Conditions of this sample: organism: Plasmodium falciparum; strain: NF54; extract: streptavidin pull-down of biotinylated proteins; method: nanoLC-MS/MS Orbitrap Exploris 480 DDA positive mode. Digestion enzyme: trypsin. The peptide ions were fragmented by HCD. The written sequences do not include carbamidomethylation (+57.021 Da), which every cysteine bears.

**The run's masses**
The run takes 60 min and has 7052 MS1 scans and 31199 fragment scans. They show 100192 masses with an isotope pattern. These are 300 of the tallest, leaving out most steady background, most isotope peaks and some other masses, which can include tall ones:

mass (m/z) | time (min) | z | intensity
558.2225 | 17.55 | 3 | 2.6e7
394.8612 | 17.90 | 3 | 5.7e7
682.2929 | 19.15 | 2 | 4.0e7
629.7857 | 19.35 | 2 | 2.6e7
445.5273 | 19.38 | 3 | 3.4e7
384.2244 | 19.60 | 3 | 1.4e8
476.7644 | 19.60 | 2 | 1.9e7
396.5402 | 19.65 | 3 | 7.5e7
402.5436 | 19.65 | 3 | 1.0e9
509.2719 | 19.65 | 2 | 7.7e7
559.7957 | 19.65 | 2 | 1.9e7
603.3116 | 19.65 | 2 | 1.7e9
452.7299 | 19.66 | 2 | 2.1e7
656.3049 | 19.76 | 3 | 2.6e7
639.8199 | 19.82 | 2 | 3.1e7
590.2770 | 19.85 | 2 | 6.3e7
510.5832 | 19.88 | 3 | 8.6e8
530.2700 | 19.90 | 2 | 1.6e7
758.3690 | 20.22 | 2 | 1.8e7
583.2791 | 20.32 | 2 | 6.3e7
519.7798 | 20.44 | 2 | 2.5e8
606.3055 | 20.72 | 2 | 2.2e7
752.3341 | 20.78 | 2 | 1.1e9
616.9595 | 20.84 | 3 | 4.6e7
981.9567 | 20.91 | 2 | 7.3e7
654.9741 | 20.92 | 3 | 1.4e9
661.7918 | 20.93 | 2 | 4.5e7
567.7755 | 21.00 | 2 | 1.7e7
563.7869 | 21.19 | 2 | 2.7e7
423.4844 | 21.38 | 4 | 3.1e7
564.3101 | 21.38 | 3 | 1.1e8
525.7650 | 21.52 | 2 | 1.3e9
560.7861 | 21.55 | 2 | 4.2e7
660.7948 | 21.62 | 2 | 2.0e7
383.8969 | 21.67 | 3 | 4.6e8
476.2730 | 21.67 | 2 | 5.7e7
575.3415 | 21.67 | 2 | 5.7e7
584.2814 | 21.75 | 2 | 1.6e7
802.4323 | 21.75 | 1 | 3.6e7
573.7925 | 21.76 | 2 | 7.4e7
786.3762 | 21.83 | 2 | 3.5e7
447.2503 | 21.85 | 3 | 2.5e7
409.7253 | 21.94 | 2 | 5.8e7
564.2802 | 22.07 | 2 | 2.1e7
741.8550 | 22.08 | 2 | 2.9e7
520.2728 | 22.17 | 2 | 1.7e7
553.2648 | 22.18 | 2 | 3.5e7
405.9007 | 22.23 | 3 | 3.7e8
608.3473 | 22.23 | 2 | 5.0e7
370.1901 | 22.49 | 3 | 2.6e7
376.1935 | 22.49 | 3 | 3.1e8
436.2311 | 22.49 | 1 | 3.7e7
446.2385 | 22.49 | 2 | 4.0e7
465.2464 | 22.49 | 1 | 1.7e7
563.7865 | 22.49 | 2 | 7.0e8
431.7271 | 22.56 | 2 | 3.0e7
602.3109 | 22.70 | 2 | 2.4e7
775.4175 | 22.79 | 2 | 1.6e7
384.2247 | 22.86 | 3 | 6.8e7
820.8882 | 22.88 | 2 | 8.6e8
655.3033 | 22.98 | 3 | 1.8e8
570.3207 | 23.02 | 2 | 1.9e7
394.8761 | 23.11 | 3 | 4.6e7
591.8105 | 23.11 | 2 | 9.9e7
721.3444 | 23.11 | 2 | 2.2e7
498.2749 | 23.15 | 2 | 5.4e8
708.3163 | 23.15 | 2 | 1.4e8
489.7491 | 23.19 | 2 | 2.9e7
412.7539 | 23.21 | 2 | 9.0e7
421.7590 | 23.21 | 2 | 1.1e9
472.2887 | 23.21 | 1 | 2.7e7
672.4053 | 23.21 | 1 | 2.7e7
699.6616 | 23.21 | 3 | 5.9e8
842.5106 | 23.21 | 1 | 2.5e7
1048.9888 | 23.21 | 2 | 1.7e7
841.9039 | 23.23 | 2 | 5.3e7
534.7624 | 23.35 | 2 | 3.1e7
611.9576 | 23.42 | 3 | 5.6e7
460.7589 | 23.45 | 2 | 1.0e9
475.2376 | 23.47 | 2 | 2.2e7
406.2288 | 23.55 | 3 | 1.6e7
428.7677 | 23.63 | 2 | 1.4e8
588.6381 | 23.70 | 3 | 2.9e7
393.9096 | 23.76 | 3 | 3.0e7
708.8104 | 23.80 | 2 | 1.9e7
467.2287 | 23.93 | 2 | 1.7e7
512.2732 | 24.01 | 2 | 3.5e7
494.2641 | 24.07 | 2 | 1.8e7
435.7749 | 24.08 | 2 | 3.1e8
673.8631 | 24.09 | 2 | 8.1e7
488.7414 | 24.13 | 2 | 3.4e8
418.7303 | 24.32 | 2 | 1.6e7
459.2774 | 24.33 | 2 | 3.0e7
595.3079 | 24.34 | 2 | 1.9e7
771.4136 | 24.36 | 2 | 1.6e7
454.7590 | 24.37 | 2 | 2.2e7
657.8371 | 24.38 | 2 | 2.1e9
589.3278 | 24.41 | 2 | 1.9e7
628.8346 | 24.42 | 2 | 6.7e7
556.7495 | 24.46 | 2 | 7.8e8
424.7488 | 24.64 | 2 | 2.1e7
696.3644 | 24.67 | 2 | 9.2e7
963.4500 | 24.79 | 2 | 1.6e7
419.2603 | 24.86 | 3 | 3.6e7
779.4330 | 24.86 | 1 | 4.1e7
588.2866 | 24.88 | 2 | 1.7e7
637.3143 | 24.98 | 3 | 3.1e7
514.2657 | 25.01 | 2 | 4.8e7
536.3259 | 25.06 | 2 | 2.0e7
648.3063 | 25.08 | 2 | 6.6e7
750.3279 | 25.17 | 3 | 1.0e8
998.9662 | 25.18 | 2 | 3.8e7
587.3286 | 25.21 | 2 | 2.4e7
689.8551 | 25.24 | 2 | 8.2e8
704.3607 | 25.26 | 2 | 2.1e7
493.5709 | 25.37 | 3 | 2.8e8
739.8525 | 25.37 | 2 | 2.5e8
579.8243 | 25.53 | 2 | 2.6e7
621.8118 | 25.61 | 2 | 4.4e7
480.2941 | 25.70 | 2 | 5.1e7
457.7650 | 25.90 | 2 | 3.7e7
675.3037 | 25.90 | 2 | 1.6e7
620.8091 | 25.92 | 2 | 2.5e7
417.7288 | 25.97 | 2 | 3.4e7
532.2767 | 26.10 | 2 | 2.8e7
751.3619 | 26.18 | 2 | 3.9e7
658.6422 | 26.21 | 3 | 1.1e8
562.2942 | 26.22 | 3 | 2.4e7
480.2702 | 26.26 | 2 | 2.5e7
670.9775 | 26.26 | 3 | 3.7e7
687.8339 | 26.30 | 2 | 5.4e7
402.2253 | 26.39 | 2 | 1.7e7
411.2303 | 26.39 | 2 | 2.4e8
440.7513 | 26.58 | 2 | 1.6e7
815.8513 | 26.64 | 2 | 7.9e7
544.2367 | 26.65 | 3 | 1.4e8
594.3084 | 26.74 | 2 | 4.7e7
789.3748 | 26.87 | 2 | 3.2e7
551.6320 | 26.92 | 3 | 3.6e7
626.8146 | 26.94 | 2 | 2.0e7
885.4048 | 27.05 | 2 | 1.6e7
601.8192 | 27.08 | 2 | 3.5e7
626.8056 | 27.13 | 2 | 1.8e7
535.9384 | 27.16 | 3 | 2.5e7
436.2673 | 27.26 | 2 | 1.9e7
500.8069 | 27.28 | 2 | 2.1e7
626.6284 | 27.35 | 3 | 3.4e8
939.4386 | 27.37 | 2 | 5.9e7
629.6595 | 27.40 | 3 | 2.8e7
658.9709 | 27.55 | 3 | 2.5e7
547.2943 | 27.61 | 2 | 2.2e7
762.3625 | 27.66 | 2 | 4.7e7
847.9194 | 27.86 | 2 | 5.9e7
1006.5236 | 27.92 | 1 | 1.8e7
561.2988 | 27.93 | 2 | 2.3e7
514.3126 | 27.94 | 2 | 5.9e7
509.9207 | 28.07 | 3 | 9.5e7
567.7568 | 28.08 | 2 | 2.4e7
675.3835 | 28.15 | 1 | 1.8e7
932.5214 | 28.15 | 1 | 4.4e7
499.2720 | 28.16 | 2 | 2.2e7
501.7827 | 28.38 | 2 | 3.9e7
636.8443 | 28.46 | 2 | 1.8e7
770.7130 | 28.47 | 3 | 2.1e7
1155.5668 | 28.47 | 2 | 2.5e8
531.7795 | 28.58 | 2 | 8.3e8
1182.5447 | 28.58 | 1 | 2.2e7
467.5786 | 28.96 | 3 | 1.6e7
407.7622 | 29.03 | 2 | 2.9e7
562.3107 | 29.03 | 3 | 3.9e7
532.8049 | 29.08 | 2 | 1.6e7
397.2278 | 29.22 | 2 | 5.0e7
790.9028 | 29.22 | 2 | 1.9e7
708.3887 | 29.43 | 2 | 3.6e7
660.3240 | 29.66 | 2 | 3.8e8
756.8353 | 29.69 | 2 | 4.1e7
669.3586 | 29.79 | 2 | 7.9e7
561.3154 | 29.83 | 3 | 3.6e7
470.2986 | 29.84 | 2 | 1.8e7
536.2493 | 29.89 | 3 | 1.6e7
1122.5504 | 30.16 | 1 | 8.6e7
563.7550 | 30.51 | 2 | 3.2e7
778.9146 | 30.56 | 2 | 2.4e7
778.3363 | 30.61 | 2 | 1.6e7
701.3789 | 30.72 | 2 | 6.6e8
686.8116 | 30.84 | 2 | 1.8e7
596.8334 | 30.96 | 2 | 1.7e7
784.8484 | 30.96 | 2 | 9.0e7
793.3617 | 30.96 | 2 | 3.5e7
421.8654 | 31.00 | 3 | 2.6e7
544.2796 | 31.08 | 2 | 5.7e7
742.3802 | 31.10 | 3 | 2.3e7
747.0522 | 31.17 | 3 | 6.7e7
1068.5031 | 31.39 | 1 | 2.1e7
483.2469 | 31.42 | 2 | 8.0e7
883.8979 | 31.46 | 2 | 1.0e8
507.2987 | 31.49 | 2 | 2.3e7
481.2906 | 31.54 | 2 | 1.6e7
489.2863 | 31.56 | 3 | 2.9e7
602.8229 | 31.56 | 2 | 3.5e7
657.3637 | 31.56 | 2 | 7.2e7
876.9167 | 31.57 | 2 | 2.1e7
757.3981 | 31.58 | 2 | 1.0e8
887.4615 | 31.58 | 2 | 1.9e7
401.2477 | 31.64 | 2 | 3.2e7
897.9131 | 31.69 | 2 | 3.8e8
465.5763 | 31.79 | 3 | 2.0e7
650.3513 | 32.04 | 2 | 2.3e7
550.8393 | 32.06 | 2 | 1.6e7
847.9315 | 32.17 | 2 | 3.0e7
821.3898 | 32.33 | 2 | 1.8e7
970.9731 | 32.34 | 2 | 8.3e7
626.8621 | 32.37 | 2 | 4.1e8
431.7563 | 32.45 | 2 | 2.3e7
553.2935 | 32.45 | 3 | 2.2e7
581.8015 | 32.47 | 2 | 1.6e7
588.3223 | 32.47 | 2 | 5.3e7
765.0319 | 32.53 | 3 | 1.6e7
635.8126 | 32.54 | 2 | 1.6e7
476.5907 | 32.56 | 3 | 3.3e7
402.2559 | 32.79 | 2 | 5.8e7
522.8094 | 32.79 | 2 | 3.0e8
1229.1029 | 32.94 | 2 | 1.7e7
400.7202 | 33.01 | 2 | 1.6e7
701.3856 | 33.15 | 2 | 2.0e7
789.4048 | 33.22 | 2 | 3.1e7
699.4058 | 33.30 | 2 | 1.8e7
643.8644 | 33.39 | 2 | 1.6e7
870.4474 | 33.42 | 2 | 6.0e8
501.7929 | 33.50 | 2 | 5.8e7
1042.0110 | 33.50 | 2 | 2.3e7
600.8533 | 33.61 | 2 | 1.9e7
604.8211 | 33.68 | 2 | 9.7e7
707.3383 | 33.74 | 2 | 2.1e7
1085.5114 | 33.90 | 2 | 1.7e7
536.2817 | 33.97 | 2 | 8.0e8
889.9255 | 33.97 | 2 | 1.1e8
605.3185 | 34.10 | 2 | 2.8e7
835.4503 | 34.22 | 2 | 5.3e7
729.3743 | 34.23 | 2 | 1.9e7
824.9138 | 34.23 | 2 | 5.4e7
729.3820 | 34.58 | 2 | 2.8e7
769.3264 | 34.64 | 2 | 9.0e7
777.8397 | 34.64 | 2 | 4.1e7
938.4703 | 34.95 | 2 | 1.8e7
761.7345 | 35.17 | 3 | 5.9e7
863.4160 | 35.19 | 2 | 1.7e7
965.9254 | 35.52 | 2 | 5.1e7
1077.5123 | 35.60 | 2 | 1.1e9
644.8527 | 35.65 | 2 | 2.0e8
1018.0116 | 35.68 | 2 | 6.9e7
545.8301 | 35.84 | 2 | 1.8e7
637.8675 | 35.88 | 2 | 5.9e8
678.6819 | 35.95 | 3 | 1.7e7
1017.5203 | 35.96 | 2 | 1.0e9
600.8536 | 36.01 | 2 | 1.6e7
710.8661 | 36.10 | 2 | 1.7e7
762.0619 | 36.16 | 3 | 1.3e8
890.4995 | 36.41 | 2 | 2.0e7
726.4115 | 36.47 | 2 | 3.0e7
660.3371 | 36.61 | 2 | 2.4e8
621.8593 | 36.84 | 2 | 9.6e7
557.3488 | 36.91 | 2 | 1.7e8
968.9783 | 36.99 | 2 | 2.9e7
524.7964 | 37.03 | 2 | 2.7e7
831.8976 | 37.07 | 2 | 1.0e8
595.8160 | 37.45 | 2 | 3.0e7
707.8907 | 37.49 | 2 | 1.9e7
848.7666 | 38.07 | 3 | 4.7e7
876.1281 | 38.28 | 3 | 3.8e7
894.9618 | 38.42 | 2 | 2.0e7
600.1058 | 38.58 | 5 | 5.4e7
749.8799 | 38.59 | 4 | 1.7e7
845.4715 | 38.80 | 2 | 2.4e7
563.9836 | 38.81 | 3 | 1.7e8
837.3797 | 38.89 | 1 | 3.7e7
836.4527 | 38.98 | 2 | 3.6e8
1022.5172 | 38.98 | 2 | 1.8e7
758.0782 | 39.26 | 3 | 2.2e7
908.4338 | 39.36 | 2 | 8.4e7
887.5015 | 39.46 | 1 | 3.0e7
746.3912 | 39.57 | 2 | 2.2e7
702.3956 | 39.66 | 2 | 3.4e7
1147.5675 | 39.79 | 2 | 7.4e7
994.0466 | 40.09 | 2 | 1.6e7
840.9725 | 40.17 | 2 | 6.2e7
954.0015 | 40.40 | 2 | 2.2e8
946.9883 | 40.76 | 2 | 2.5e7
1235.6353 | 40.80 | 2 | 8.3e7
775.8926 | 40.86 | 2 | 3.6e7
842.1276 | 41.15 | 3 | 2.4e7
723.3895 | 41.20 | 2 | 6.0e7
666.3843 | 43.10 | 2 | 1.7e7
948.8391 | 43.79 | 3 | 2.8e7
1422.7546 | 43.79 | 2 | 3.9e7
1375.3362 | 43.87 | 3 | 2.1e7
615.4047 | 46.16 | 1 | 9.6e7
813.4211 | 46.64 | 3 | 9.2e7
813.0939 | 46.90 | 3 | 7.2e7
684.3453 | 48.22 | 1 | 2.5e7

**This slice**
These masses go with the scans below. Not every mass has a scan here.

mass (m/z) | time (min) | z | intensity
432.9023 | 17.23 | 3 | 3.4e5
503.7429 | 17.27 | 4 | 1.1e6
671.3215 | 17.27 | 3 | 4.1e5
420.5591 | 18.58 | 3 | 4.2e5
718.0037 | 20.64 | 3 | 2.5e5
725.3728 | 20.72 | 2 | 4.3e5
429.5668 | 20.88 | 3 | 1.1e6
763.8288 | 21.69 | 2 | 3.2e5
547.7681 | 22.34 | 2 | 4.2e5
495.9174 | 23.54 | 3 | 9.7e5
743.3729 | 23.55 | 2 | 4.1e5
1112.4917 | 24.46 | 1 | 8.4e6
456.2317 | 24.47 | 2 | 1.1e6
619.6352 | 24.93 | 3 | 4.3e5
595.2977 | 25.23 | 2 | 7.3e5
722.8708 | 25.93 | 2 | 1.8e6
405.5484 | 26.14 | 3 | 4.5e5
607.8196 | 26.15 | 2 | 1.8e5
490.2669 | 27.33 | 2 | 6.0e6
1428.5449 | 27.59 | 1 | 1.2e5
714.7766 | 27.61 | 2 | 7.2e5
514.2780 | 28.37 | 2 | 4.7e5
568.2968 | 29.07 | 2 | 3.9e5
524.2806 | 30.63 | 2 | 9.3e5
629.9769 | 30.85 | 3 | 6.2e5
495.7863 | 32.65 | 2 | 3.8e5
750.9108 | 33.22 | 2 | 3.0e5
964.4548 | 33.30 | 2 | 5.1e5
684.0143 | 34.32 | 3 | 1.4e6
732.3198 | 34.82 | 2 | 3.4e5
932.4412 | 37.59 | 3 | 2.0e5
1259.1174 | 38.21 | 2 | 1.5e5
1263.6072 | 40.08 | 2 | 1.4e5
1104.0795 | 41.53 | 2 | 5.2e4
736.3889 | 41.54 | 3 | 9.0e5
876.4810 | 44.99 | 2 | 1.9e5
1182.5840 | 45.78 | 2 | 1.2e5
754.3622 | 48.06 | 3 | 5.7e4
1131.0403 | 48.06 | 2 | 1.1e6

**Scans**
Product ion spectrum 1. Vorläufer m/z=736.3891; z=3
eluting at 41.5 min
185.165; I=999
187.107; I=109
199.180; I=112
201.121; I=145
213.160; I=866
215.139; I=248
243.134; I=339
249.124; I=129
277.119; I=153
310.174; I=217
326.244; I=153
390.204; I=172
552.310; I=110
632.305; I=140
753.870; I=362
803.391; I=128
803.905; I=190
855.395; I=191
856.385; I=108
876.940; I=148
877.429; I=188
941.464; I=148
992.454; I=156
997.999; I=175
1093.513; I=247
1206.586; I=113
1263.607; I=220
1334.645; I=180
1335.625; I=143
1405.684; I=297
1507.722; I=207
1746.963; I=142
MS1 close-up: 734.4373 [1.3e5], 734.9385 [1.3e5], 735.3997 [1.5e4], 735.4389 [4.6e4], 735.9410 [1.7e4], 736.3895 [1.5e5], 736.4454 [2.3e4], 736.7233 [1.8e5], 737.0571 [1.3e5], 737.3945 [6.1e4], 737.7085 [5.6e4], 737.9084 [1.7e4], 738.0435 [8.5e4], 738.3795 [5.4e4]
Best hit: VLLEFVTAAGITHGMDELYK - very high, 99%
Assignments: 185.165 (a2); 213.160 (b2); 753.870 (y14++); 243.134 (int(LE)); 1405.684 (y13); 215.139 (int(IT)); 1093.513 (y9); 1263.607 (y11); 310.174 (y2); 855.395 (y7); 1334.645 (y12); 997.999 (y18++); 390.204 (int(LEF)); 992.454 (y8); 326.244 (b3); 277.119 (int(EF)); 941.464 (y17++); 876.940 (y16++); 632.305 (y11++); 249.124 (int(EF-CO)); 803.391 (y15++); 1206.586 (y10); 552.310 (y4)

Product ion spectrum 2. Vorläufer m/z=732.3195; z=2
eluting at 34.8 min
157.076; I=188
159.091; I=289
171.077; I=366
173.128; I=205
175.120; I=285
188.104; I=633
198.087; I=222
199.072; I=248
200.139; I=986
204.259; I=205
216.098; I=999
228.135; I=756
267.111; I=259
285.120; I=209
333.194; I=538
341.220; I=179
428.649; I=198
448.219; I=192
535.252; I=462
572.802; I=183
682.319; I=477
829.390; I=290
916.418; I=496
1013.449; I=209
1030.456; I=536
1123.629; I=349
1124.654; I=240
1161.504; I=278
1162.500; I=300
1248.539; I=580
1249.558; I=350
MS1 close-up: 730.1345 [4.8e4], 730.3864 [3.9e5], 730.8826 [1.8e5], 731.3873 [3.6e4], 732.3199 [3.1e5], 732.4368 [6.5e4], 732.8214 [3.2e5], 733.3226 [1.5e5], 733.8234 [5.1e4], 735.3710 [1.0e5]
Best hit: NTSMNSFFSDWK - very high, 99%
Assignments: 216.098 (b2); 188.104 (a2); 1248.539 (y10); 333.194 (y2); 1030.456 (y8); 916.418 (y7); 682.319 (y5); 535.252 (y4); 1162.500 (y9 M+1); 829.390 (y6); 159.091 (Imm-W); 1161.504 (y9); 199.072 (b2-NH3); 198.087 (b2-H2O); 285.120 (b3-H2O); 448.219 (y3)

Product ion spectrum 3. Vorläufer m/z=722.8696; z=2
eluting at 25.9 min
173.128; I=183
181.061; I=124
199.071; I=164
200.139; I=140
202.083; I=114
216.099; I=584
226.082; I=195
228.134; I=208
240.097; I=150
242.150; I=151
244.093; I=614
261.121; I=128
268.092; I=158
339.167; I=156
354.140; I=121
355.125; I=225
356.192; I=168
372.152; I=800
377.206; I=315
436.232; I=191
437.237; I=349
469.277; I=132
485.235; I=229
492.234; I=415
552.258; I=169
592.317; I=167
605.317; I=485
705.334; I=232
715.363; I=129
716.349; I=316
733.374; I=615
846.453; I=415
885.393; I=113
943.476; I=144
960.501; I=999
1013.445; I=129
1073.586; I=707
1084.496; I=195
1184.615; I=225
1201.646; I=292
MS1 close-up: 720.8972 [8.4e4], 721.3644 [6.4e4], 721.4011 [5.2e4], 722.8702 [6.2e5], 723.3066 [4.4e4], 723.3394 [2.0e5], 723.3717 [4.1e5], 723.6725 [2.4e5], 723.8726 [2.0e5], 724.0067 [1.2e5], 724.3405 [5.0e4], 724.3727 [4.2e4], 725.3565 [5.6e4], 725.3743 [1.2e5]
Best hit: NEQLNIQLDTEK - very high, 99%
Assignments: 960.501 (y8); 372.152 (b3); 1073.586 (y9); 733.374 (y6); 244.093 (b2); 216.099 (a2); 605.317 (y5); 492.234 (y4); 846.453 (y7); 716.349 (y6-NH3); 377.206 (y3); 1201.646 (y10); 485.235 (b4); 355.125 (b3-NH3); 1184.615 (y10-NH3); 228.134 (int(LN)); 226.082 (b2-H2O); 356.192 (int(QLN)); 592.317 (y10-H2O++); 242.150 (int(QL)); 943.476 (y8-NH3); 200.139 (int(LN-CO)); 469.277 (int(QLNI)); 715.363 (y6-H2O); 354.140 (b3-H2O)

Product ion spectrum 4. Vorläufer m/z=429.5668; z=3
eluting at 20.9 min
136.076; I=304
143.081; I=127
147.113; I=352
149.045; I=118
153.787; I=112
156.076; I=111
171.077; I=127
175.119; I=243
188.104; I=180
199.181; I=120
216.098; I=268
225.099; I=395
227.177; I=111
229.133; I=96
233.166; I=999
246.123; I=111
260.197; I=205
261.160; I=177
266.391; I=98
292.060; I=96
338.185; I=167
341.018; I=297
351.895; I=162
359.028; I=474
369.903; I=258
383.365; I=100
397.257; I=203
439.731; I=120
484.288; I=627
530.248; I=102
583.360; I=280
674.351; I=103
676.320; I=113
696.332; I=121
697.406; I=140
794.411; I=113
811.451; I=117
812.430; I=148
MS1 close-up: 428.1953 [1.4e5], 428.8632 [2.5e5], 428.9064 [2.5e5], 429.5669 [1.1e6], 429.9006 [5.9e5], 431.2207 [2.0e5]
Best hit: FINTNNVSHLK - very high, 99%
Assignments: 233.166 (a2); 484.288 (y4); 225.099 (int(SH)); 147.113 (y1); 583.360 (y5); 216.098 (int(NT)); 260.197 (y2); 397.257 (y3); 188.104 (int(NT-CO)); 261.160 (b2); 338.185 (int(SHL)); 697.406 (y6); 811.451 (y7); 794.411 (y7-NH3)

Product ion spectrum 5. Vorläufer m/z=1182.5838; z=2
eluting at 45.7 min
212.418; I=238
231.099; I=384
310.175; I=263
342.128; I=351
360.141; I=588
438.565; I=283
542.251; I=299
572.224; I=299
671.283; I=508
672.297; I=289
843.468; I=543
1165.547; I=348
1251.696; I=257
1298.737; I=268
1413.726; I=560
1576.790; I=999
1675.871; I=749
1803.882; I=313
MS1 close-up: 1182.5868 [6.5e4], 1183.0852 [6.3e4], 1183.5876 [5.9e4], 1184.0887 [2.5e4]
Best hit: TEEETVVYDNVLEGLYSLYK - high, 90%
Assignments: 1576.790 (y13); 1675.871 (y14); 360.141 (b3); 1413.726 (y12); 843.468 (y7); 671.283 (b6-H2O); 231.099 (b2); 342.128 (b3-H2O); 572.224 (b5-H2O); 310.175 (y2)

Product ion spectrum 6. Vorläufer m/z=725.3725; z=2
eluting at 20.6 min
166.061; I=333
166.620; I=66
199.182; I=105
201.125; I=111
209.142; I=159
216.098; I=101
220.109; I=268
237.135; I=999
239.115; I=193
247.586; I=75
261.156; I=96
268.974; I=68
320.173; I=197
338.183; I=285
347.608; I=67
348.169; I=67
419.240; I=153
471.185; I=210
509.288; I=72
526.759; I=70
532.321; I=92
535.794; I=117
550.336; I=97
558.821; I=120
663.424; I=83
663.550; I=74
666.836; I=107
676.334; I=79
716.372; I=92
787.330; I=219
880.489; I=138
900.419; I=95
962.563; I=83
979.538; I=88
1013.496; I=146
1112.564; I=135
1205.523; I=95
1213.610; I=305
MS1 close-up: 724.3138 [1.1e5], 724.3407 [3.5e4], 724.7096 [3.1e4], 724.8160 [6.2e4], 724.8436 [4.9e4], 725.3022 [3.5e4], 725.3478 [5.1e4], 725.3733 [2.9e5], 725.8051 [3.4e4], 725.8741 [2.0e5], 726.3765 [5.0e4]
Best hit: not identified

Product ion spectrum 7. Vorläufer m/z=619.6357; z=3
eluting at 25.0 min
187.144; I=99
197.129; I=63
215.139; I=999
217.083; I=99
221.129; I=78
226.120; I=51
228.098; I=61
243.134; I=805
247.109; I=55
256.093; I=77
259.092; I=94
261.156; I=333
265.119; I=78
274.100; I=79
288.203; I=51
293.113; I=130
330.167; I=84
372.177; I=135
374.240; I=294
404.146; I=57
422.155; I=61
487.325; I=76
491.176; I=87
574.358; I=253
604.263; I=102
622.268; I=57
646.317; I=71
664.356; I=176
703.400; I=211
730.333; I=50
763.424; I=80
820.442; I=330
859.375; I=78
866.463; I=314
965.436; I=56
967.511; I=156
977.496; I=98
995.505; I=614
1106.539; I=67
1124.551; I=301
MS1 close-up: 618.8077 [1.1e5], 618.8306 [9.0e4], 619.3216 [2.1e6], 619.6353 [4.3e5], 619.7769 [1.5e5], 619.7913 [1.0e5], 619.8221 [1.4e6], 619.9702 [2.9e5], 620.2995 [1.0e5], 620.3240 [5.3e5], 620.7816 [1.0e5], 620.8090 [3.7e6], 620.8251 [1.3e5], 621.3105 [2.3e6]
Best hit: ITLDNVDNIEAQSCHK - low, 60%
Assignments: 215.139 (b2); 187.144 (a2); 859.375 (y7); 197.129 (b2-H2O); 730.333 (y6)
Probably co-isolated: IEEYESIINK, charge 2, m/z 619.32; its peaks: 243.134 (b2); 261.156 (y2); 372.177 (b3); 374.240 (y3); 487.325 (y4); 574.358 (y5); 703.400 (y6); 866.463 (y7); 995.505 (y8); 1124.551 (y9)

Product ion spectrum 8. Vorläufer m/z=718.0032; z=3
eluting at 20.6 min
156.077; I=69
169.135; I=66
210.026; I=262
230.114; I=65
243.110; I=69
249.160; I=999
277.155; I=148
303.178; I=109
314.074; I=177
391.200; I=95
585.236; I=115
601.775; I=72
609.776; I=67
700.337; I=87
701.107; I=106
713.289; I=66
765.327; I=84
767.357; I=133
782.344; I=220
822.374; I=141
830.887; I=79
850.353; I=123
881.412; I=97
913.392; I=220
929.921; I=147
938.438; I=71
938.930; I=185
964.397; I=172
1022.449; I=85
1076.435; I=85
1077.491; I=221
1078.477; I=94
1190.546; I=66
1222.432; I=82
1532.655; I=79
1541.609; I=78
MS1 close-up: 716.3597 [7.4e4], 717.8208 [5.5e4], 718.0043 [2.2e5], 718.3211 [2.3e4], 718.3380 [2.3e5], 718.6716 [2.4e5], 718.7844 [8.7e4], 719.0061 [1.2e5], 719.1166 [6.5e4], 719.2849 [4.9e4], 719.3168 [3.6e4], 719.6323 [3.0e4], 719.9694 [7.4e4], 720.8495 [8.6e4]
Best hit: YINTQNNNIINHQCYDK - very high, 99%
Assignments: 249.160 (a2); 1077.491 (y8); 964.397 (y7); 277.155 (b2); 929.921 (y15-NH3++); 822.374 (y13-NH3++); 850.353 (y6); 585.236 (y4); 881.412 (y14++); 391.200 (b3); 830.887 (y13++); 938.438 (y15++); 243.110 (int(QN)); 1190.546 (y9); 713.289 (y5); 230.114 (int(TQ))

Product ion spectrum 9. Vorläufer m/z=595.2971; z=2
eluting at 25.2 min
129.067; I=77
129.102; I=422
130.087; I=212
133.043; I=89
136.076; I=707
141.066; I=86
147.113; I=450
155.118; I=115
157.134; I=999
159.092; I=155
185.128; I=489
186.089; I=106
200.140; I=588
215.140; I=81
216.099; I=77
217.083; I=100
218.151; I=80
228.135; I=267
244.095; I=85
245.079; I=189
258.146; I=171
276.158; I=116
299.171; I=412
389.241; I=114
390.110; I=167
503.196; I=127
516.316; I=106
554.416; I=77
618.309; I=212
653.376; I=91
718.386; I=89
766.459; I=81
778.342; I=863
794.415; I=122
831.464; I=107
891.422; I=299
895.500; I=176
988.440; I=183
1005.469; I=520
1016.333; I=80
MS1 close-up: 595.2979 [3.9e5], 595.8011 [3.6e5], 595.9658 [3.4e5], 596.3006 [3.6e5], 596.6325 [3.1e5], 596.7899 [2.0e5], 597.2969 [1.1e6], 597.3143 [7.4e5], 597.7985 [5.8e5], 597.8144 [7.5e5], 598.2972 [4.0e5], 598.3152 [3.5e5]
Best hit: ALNICNDLEK - very high, 99%
Assignments: 157.134 (a2); 778.342 (y6); 200.140 (int(LN-CO)); 1005.469 (y8); 185.128 (b2); 147.113 (y1); 129.102 (y1-H2O); 299.171 (b3); 891.422 (y7); 228.135 (int(LN)); 618.309 (y5); 130.087 (y1-NH3); 988.440 (y8-NH3); 258.146 (y2-H2O); 390.110 (int(CND)); 503.196 (int(ICND)); 276.158 (y2); 389.241 (y3); 133.043 (Imm-C(cam))
Probably co-isolated: ANEGYENIELHNALAK, charge 3, m/z 595.97; its peaks: 186.089 (b2); 218.151 (y2); 516.316 (y5); 653.376 (y6); 766.459 (y7); 895.500 (y8)

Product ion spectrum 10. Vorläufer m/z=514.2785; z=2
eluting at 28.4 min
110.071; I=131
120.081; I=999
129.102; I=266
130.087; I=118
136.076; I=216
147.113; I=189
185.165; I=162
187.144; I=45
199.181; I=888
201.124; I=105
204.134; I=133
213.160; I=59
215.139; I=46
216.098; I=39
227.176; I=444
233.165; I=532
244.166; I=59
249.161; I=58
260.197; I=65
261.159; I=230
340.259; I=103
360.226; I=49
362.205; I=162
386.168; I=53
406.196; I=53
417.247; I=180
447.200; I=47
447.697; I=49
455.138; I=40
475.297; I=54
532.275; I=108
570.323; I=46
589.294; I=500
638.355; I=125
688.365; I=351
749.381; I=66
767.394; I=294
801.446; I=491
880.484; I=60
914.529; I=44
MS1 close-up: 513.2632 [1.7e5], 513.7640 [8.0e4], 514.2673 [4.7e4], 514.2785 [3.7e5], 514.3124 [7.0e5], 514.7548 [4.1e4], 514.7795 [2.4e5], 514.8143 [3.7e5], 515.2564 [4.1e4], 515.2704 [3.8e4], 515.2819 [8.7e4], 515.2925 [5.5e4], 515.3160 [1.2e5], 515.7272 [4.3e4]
Best hit: FLEYLTNK - very high, 99%
Assignments: 120.081 (Imm-F); 233.165 (a2); 767.394 (b6); 129.102 (y1-H2O); 261.159 (b2); 136.076 (Imm-Y); 147.113 (y1); 362.205 (y3); 638.355 (y5); 130.087 (y1-NH3); 749.381 (b6-H2O); 880.484 (y7); 475.297 (y4); 406.196 (int(LEY))
Probably co-isolated: LILVGDGGVGK, charge 2, m/z 514.31; its peaks: 204.134 (y2); 227.176 (b2); 340.259 (b3); 360.226 (y4); 417.247 (y5); 532.275 (y6); 589.294 (y7); 688.365 (y8); 801.446 (y9); 914.529 (y10)

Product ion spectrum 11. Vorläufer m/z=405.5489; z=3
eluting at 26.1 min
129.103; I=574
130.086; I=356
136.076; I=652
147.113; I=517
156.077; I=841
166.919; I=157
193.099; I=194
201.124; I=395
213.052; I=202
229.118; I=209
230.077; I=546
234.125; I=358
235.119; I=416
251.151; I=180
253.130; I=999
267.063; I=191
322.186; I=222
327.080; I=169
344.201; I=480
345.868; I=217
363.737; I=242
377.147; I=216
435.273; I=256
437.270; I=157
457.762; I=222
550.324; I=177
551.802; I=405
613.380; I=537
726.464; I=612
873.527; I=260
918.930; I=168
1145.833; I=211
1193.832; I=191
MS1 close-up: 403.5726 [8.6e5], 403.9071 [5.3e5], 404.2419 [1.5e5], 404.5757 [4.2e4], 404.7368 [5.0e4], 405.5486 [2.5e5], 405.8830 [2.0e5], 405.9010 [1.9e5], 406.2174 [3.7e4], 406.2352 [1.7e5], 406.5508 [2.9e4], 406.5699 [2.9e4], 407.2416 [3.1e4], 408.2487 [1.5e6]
Best hit: NDANIHALLPH - very high, 99%
Assignments: 253.130 (y2); 156.077 (y1); 230.077 (b2); 344.201 (y6++); 235.119 (y2-H2O); 435.273 (int(IHAL)); 457.762 (y8++); 322.186 (int(IHA)); 213.052 (b2-NH3)

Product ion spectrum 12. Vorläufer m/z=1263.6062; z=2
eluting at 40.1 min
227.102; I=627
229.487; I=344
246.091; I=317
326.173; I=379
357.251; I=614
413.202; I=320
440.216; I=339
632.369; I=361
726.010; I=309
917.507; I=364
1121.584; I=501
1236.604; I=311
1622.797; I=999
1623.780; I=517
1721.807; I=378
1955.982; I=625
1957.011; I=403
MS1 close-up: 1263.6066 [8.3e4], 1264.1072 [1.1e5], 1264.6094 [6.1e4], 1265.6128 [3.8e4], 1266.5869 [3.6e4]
Best hit: MNPEVSFVGNQSDGFGLDFQPIK - high, 90%
Assignments: 1622.797 (y15); 227.102 (int(PE)); 1955.982 (y18); 357.251 (y3); 1121.584 (y10); 326.173 (int(PEV)); 917.507 (y8); 632.369 (y5); 440.216 (int(NPEV)); 413.202 (int(PEVS)); 246.091 (b2); 1236.604 (y11)

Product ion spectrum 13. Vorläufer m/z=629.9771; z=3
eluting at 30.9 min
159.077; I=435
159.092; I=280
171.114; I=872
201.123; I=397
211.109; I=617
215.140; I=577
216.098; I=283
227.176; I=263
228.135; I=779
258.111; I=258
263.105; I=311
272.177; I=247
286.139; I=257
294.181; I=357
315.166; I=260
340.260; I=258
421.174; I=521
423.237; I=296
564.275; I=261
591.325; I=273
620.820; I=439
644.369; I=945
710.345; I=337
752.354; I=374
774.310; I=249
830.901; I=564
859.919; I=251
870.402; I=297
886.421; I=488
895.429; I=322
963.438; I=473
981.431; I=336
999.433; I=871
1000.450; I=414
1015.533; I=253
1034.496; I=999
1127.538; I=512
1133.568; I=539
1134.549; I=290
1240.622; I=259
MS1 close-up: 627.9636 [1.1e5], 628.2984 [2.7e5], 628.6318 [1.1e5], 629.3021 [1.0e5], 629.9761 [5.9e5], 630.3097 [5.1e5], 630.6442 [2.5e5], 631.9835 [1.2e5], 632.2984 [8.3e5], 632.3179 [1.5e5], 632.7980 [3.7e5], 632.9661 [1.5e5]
Best hit: VQSAFDIKEEGNEFFK - high, 90%
Assignments: 999.433 (y8); 228.135 (b2); 211.109 (b2-NH3); 830.901 (y14++); 421.174 (int(SAFD)); 1127.538 (y9); 886.421 (y15-NH3++); 620.820 (y10++); 294.181 (y2); 981.431 (y8-H2O); 870.402 (y7); 423.237 (y3-H2O); 564.275 (y9++); 315.166 (b3); 1240.622 (y10)

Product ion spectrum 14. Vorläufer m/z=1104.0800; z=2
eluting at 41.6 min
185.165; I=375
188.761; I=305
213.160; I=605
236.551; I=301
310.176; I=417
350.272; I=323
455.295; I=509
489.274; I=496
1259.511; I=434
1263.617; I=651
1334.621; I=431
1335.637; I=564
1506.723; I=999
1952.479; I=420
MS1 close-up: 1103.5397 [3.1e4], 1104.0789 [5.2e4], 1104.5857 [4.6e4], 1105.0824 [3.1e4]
The same neutral mass as scan 1, in a different charge state and at about the same time. Shared peaks include scan 1's b2, y2, y11 and y12.
Best hit: VLLEFVTAAGITHGMDELYK - high, 90%
Assignments: 1506.723 (y14); 1263.617 (y11); 213.160 (b2); 455.295 (b4); 489.274 (int(LEFV)); 1334.621 (y12); 310.176 (y2); 185.165 (a2)

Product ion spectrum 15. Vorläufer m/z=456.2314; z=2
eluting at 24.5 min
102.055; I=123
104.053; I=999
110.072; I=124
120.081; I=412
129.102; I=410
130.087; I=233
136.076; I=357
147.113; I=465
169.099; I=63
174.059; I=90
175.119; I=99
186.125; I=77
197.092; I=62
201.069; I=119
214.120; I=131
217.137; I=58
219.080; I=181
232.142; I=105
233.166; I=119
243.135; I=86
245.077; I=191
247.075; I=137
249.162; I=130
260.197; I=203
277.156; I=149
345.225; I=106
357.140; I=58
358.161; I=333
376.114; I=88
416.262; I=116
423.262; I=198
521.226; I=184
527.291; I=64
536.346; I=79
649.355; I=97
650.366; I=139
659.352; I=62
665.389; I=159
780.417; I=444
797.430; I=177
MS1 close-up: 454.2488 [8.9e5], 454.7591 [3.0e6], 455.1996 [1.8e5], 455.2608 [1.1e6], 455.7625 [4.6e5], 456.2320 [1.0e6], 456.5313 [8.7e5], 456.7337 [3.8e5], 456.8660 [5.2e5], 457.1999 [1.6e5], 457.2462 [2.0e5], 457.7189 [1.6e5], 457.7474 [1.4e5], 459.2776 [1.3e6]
Best hit: MDEIYIK - very high, 98%
Assignments: 104.053 (Imm-M); 147.113 (y1); 780.417 (y6); 129.102 (y1-H2O); 136.076 (Imm-Y); 358.161 (int(DEI)); 130.087 (y1-NH3); 260.197 (y2); 423.262 (y3); 245.077 (int(DE)); 521.226 (int(DEIY)); 219.080 (a2); 665.389 (y5); 277.156 (int(IY)); 247.075 (b2); 249.162 (int(IY-CO)); 102.055 (Imm-E); 376.114 (b3); 243.135 (int(EI)); 536.346 (y4)

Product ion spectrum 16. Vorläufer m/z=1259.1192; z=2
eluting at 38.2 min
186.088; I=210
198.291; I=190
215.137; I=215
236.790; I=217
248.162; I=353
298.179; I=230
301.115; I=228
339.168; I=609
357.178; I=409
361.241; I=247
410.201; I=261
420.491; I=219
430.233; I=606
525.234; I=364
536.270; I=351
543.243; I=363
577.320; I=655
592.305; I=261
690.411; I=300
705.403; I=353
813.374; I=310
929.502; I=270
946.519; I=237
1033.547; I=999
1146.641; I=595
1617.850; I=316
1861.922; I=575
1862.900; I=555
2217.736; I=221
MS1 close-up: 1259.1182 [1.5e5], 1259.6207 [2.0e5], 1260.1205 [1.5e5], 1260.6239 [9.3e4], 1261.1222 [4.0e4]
Best hit: ELNADIDEDNELLSQQLSEITK - very high, 99%
Assignments: 1033.547 (y9); 577.320 (y5); 339.168 (b3-H2O); 1146.641 (y10); 1861.922 (y16); 357.178 (b3); 525.234 (b5-H2O); 543.243 (b5); 248.162 (y2); 1617.850 (y14); 690.411 (y6); 929.502 (y8-NH3); 410.201 (b4-H2O); 361.241 (y3); 946.519 (y8); 301.115 (int(NAD)); 215.137 (a2); 186.088 (int(NA))

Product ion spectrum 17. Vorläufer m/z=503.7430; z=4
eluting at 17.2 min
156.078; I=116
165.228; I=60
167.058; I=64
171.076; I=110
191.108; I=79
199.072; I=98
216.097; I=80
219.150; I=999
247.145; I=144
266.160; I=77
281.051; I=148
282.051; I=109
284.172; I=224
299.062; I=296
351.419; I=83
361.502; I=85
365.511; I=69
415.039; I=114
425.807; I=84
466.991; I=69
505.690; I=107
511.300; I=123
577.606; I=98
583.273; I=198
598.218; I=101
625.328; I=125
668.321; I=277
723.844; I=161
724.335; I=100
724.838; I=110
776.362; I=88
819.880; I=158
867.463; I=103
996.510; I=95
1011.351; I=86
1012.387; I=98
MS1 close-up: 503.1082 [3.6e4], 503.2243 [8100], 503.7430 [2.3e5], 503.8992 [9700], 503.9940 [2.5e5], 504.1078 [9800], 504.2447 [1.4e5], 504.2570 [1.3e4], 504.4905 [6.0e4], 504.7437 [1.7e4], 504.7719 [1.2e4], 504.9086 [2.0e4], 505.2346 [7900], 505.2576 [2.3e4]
Best hit: FVQSSQSDHEEINNLHK - high, 90%
Assignments: 219.150 (a2); 668.321 (y11++); 284.172 (y2); 723.844 (y12-NH3++); 247.145 (b2); 511.300 (y4); 867.463 (y7); 996.510 (y8); 216.097 (int(QS)); 266.160 (y2-H2O)

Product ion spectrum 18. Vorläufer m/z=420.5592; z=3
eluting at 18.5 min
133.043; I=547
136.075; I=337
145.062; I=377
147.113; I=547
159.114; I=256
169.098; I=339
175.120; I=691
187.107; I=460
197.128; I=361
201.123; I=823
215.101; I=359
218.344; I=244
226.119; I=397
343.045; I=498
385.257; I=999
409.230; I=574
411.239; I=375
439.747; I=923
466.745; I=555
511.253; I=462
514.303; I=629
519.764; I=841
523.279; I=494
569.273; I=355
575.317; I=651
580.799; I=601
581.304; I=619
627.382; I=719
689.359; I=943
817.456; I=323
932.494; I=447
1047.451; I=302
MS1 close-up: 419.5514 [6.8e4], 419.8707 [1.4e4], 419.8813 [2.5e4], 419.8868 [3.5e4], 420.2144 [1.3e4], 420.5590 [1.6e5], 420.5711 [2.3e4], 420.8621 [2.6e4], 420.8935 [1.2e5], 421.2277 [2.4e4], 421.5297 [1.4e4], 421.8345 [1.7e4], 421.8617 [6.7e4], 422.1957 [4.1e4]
Best hit: VDLDKNESLAR - very high, 99%
Assignments: 689.359 (y6); 175.120 (y1); 575.317 (y5); 581.304 (y10++ M+1); 580.799 (y10++); 409.230 (y7++); 466.745 (y8++); 187.107 (a2); 215.101 (b2); 817.456 (y7)

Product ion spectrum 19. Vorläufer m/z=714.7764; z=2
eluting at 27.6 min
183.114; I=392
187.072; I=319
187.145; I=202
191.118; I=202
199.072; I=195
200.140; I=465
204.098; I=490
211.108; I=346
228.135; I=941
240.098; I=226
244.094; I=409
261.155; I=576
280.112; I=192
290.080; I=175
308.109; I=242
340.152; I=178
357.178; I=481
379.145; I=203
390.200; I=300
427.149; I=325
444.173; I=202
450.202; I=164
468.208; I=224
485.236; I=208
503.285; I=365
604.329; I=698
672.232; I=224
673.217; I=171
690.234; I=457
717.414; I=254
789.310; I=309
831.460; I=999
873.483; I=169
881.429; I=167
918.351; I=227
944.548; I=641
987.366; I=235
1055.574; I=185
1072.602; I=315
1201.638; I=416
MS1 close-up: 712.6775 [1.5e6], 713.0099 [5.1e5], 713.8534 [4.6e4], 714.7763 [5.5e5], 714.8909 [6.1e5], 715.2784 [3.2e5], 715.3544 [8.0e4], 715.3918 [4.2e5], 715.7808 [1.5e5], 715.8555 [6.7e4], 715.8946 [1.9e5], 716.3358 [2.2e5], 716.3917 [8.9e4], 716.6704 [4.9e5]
Best hit: QDAEMDVECFAN - very high, 99%
Assignments: 204.098 (y2); 244.094 (b2); 427.149 (b4-NH3); 187.072 (y2-NH3); 789.310 (b7); 918.351 (b8); 672.232 (b6-H2O); 379.145 (int(CFA)); 444.173 (b4); 673.217 (b6-NH3)

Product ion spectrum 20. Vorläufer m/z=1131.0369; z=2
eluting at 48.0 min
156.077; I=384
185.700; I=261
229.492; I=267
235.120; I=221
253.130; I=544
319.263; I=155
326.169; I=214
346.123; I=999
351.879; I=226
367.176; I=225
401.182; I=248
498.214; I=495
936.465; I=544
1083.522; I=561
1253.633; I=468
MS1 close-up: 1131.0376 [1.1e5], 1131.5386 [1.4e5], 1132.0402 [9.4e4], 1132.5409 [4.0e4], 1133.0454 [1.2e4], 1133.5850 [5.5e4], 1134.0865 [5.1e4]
Best hit: TEDMPFSSLGIFPDIIMNPH - high, 90%
Assignments: 346.123 (b3); 1083.522 (y9); 253.130 (y2); 936.465 (y8); 498.214 (y4); 1253.633 (y11); 156.077 (y1); 367.176 (y3); 235.120 (y2-H2O); 326.169 (int(PDI))

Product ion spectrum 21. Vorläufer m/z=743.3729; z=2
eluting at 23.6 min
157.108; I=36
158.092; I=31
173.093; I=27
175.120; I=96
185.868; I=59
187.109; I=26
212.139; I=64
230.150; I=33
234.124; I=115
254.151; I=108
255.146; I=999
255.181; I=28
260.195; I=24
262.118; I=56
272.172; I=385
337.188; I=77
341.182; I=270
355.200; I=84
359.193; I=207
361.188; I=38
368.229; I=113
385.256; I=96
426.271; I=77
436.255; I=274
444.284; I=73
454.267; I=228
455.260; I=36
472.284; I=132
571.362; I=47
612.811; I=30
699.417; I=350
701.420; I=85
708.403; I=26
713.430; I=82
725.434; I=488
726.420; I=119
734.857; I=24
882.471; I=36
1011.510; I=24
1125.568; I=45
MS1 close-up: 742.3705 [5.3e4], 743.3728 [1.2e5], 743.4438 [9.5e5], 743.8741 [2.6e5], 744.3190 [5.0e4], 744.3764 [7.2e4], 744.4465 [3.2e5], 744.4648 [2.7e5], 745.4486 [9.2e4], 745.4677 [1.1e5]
Best hit: NFVNEHDEQLIK - high, 90%
Assignments: 234.124 (a2); 262.118 (b2); 1125.568 (y9); 361.188 (b3); 882.471 (y7); 612.811 (y10++); 734.857 (prec-NH3++); 1011.510 (y8); 260.195 (y2)

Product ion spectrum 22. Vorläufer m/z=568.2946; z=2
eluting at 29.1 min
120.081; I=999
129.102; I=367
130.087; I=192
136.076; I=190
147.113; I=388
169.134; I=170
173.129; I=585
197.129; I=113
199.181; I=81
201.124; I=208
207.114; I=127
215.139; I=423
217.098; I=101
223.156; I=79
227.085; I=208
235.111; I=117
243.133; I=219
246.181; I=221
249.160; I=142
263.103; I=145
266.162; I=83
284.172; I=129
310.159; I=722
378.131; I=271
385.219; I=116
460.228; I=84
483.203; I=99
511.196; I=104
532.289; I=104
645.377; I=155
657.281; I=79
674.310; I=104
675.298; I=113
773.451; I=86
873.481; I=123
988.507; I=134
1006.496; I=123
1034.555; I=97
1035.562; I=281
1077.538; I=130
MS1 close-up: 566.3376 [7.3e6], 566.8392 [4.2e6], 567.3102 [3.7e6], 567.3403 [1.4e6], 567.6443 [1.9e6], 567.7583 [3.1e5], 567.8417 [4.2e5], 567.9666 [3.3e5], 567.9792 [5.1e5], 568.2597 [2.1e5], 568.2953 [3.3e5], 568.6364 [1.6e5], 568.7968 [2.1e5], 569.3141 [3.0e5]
Best hit: FDDILFTHK - very high, 99%
Assignments: 120.081 (Imm-F); 147.113 (y1); 129.102 (y1-H2O); 378.131 (b3); 130.087 (y1-NH3); 645.377 (y5); 263.103 (b2); 988.507 (y8); 284.172 (y2); 873.481 (y7); 235.111 (a2); 385.219 (y3); 532.289 (y4); 266.162 (y2-H2O)

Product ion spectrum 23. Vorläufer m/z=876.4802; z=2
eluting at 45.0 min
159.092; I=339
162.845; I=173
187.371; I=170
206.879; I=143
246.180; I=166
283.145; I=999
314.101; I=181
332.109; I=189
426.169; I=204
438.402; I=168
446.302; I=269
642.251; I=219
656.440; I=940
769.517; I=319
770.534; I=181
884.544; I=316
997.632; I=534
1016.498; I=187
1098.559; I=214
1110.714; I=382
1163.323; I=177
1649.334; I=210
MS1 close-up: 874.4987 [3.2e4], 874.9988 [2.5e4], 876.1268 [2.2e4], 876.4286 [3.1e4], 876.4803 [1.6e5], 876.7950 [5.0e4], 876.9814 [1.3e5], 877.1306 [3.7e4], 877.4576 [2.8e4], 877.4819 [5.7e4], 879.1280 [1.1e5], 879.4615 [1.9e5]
Best hit: FYDSEILDIPISIVK - very high, 99%
Assignments: 283.145 (a2); 656.440 (y6); 997.632 (y9); 1110.714 (y10); 769.517 (y7); 884.544 (y8); 446.302 (y4); 642.251 (b5); 426.169 (b3); 332.109 (int(DSE)); 314.101 (int(DSE-H2O)); 246.180 (y2)

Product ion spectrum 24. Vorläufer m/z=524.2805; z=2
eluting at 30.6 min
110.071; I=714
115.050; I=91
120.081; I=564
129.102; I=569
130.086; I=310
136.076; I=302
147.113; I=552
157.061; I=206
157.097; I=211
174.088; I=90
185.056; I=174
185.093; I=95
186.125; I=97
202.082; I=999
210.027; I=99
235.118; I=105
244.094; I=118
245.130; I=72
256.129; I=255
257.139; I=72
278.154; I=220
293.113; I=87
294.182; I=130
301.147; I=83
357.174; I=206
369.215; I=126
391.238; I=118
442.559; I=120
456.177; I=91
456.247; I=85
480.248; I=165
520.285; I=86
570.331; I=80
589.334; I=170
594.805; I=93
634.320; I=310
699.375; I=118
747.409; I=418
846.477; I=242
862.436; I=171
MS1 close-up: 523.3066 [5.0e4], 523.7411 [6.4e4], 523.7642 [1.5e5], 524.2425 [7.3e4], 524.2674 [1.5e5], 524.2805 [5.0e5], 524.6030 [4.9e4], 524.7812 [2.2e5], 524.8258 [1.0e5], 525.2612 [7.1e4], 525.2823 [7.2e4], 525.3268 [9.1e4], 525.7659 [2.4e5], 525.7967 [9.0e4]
Best hit: SNVLNEIMK - very high, 99%
Assignments: 202.082 (b2); 129.102 (y1-H2O); 147.113 (y1); 747.409 (y6); 634.320 (y5); 130.086 (y1-NH3); 846.477 (y7); 278.154 (y2); 357.174 (int(LNE)); 185.056 (b2-NH3); 244.094 (int(NE)); 391.238 (y3); 174.088 (a2); 520.285 (y4); 456.247 (int(VLNE)); 245.130 (int(IM))

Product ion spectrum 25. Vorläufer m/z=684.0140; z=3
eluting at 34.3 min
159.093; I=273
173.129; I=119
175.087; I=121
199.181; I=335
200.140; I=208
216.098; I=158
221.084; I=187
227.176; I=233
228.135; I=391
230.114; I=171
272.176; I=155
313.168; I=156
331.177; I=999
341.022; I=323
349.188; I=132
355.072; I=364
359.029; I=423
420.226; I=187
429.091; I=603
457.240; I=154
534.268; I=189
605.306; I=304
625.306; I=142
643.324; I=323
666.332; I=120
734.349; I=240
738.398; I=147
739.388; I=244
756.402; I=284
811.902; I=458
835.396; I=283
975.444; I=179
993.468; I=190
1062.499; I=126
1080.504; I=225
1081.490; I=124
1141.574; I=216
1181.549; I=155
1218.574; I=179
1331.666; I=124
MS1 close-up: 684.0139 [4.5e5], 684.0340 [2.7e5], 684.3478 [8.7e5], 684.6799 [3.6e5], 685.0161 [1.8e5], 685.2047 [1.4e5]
Best hit: unassigned

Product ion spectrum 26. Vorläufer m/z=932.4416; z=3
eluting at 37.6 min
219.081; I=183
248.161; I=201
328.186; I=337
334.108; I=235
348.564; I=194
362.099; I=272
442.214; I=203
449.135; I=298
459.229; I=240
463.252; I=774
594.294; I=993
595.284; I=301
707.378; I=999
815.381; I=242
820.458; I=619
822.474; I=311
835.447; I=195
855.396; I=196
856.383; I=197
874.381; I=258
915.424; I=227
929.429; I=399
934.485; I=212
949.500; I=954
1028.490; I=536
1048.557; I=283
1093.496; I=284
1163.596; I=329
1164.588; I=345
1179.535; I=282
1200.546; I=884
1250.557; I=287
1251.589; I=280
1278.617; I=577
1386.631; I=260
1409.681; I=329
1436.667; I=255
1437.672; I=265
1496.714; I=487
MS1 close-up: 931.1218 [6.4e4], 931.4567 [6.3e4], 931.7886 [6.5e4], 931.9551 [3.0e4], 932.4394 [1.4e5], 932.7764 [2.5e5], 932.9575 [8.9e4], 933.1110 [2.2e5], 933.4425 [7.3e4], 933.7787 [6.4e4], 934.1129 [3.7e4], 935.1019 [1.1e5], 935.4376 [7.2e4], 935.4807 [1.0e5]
Best hit: VKDLDDENVGDVSMDDVELIMSQTK - very high, 99%
Assignments: 707.378 (y6); 594.294 (y5); 949.500 (y8); 1200.546 (b11); 463.252 (y4); 820.458 (y7); 1278.617 (y11); 1028.490 (b9); 1496.714 (y13); 929.429 (b8); 1409.681 (y12); 1163.596 (y10); 449.135 (int(SMDD)); 1048.557 (y9); 1386.631 (b13); 874.381 (b16++); 815.381 (b7); 334.108 (int(SMD)); 248.161 (y2); 219.081 (int(SM))

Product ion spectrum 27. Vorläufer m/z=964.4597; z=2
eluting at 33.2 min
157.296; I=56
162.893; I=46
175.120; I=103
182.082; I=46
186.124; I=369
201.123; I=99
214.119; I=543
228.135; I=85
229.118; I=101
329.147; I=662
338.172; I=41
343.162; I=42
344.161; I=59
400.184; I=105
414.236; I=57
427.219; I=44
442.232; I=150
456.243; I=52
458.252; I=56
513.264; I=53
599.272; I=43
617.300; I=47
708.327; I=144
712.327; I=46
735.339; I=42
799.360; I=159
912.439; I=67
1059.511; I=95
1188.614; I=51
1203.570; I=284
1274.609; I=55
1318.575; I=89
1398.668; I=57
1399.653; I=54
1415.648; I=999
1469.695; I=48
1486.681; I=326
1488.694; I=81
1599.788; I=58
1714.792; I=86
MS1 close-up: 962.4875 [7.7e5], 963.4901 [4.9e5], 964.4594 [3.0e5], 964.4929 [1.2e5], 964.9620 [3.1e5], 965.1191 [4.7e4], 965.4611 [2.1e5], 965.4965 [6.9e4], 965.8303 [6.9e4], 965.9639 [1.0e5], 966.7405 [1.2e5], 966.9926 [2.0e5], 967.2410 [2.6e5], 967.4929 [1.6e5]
Best hit: NVDIAPDGSFISSTSFDR - very high, 99%
Assignments: 1415.648 (y13); 329.147 (b3); 214.119 (b2); 186.124 (a2); 1486.681 (y14); 1203.570 (y11); 799.360 (y7); 442.232 (b4); 708.327 (y13++); 175.120 (y1); 229.118 (int(DI)); 201.123 (int(IS)); 1059.511 (y9); 1714.792 (y16); 912.439 (y8); 1599.788 (y15); 414.236 (a4); 513.264 (b5); 712.327 (y6); 735.339 (y14-NH3++)

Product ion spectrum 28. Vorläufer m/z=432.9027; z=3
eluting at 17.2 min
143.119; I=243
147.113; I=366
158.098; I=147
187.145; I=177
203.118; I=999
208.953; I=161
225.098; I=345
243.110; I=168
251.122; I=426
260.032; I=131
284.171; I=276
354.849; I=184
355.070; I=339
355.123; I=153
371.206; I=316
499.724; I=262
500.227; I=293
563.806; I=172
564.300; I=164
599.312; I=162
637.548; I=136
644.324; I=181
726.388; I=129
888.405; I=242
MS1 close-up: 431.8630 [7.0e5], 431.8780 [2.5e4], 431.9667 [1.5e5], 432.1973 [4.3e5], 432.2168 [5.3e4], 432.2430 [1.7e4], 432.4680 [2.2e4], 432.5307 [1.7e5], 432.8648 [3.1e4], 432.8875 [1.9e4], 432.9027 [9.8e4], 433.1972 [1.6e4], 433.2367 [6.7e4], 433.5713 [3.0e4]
Best hit: no confident match

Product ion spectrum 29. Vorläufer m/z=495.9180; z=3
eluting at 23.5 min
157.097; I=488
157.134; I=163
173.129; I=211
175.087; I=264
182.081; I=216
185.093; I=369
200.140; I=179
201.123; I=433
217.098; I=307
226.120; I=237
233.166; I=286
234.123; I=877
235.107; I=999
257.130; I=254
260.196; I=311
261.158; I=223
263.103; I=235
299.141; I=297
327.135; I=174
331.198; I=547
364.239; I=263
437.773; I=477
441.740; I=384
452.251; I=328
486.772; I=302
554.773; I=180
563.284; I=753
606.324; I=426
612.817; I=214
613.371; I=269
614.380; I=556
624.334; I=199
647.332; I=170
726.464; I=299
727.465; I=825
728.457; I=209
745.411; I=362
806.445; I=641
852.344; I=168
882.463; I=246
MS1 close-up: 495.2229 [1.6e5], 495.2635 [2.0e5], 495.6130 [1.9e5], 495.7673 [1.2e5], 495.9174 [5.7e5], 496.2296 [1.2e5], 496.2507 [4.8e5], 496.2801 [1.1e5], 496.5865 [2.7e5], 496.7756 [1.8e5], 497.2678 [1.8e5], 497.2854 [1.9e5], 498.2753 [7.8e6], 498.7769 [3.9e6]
The same neutral mass as scan 21, at another charge and at about the same time. The peaks in common include that scan's y2, y7 and y10++.
Best hit: NFVNEHDEQLIK - high, 90%
Assignments: 234.123 (a2); 563.284 (y9++); 441.740 (y7++); 745.411 (y6); 260.196 (y2); 882.463 (y7); 612.817 (y10++); 554.773 (y9-NH3++)

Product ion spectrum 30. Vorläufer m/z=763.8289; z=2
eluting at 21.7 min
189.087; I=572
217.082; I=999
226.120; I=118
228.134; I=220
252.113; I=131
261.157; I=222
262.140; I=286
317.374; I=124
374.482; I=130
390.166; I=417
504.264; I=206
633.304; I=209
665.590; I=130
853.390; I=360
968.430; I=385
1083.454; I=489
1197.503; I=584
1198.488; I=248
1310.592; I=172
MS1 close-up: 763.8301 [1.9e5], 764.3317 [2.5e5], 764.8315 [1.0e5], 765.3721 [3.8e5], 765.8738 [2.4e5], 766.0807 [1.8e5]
Best hit: SELNDDGYEEIDK - very high, 99%
Assignments: 217.082 (b2); 1197.503 (y10); 189.087 (a2); 1083.454 (y9); 968.430 (y8); 853.390 (y7); 262.140 (y2); 228.134 (int(LN)); 633.304 (y5); 504.264 (y4); 1310.592 (y11)

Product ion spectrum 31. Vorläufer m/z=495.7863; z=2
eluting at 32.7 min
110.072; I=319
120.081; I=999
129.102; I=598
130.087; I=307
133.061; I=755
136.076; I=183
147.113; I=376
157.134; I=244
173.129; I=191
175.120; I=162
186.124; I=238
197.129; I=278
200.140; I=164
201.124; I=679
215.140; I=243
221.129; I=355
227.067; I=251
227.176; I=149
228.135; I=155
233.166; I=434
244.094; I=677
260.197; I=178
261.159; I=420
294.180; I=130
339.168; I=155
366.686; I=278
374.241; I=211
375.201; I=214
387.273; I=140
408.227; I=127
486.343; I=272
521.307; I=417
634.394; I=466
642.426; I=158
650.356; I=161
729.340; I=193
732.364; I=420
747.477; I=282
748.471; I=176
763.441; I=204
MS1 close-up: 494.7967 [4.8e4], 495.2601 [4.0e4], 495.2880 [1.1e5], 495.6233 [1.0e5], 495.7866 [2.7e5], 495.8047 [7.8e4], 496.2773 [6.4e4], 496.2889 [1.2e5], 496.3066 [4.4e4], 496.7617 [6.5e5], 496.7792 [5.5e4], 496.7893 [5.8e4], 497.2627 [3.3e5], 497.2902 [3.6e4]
Best hit: DQILFNLK - very high, 99%
Assignments: 120.081 (Imm-F); 244.094 (b2); 129.102 (y1-H2O); 634.394 (y5); 261.159 (y4++); 521.307 (y4); 147.113 (y1); 130.087 (y1-NH3); 747.477 (y6); 227.067 (b2-NH3); 375.201 (int(LFN)); 374.241 (y3); 260.197 (y2); 339.168 (b3-H2O)

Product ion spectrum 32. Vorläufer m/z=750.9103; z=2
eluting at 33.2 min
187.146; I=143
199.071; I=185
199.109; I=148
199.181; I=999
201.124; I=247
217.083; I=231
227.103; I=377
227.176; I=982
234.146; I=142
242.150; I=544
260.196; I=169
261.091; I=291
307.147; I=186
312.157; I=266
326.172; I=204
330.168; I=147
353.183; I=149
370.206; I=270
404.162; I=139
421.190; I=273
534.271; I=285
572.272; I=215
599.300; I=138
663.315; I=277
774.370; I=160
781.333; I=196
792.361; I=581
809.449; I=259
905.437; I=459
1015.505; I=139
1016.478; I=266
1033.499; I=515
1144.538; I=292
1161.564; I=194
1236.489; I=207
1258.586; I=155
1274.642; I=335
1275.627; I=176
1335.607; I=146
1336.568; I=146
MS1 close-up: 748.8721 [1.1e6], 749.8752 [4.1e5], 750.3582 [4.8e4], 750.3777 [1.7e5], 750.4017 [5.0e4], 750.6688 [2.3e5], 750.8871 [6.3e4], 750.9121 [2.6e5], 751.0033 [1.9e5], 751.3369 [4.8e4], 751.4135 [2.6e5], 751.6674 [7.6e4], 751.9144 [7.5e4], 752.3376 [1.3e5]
Best hit: ILLQQIEELNCK - very high, 99%
Assignments: 199.181 (a2); 227.176 (b2); 792.361 (y6); 242.150 (int(LQ)); 1033.499 (y8); 905.437 (y7); 1274.642 (y10); 1144.538 (y9-NH3); 534.271 (y4); 663.315 (y5); 421.190 (y3); 1016.478 (y8-NH3); 572.272 (y9-H2O++); 1161.564 (y9); 307.147 (y2); 404.162 (y3-NH3); 1015.505 (y8-H2O)

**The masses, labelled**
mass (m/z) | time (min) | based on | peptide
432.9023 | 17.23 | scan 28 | unassigned
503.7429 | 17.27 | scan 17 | FVQSSQSDHEEINNLHK
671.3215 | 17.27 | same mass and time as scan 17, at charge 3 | FVQSSQSDHEEINNLHK
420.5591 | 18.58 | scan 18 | VDLDKNESLAR
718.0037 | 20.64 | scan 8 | YINTQNNNIINHQCYDK
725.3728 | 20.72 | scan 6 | unassigned
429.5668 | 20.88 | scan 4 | FINTNNVSHLK
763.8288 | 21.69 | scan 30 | SELNDDGYEEIDK
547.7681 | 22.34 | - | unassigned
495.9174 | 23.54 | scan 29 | NFVNEHDEQLIK
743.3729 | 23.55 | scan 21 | NFVNEHDEQLIK
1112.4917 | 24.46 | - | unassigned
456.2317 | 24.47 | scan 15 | MDEIYIK
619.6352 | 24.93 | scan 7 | ITLDNVDNIEAQSCHK (uncertain)
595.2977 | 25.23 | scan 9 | ALNICNDLEK
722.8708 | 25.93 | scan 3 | NEQLNIQLDTEK
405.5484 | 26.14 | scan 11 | NDANIHALLPH
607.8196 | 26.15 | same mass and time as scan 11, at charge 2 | NDANIHALLPH
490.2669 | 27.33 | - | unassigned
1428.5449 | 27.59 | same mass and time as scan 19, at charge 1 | QDAEMDVECFAN
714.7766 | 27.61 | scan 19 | QDAEMDVECFAN
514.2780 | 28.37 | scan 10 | FLEYLTNK
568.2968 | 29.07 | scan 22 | FDDILFTHK
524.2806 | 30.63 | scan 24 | SNVLNEIMK
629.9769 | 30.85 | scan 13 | VQSAFDIKEEGNEFFK
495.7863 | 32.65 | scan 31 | DQILFNLK
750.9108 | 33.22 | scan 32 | ILLQQIEELNCK
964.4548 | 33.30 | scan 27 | NVDIAPDGSFISSTSFDR
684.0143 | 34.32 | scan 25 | unassigned
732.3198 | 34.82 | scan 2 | NTSMNSFFSDWK
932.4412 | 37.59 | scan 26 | VKDLDDENVGDVSMDDVELIMSQTK
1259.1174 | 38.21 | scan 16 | ELNADIDEDNELLSQQLSEITK
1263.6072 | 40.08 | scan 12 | MNPEVSFVGNQSDGFGLDFQPIK
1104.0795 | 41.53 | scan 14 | VLLEFVTAAGITHGMDELYK
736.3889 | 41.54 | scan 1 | VLLEFVTAAGITHGMDELYK
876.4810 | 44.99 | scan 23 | FYDSEILDIPISIVK
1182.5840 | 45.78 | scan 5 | TEEETVVYDNVLEGLYSLYK
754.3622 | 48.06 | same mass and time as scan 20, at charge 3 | TEDMPFSSLGIFPDIIMNPH
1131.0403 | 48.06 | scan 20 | TEDMPFSSLGIFPDIIMNPH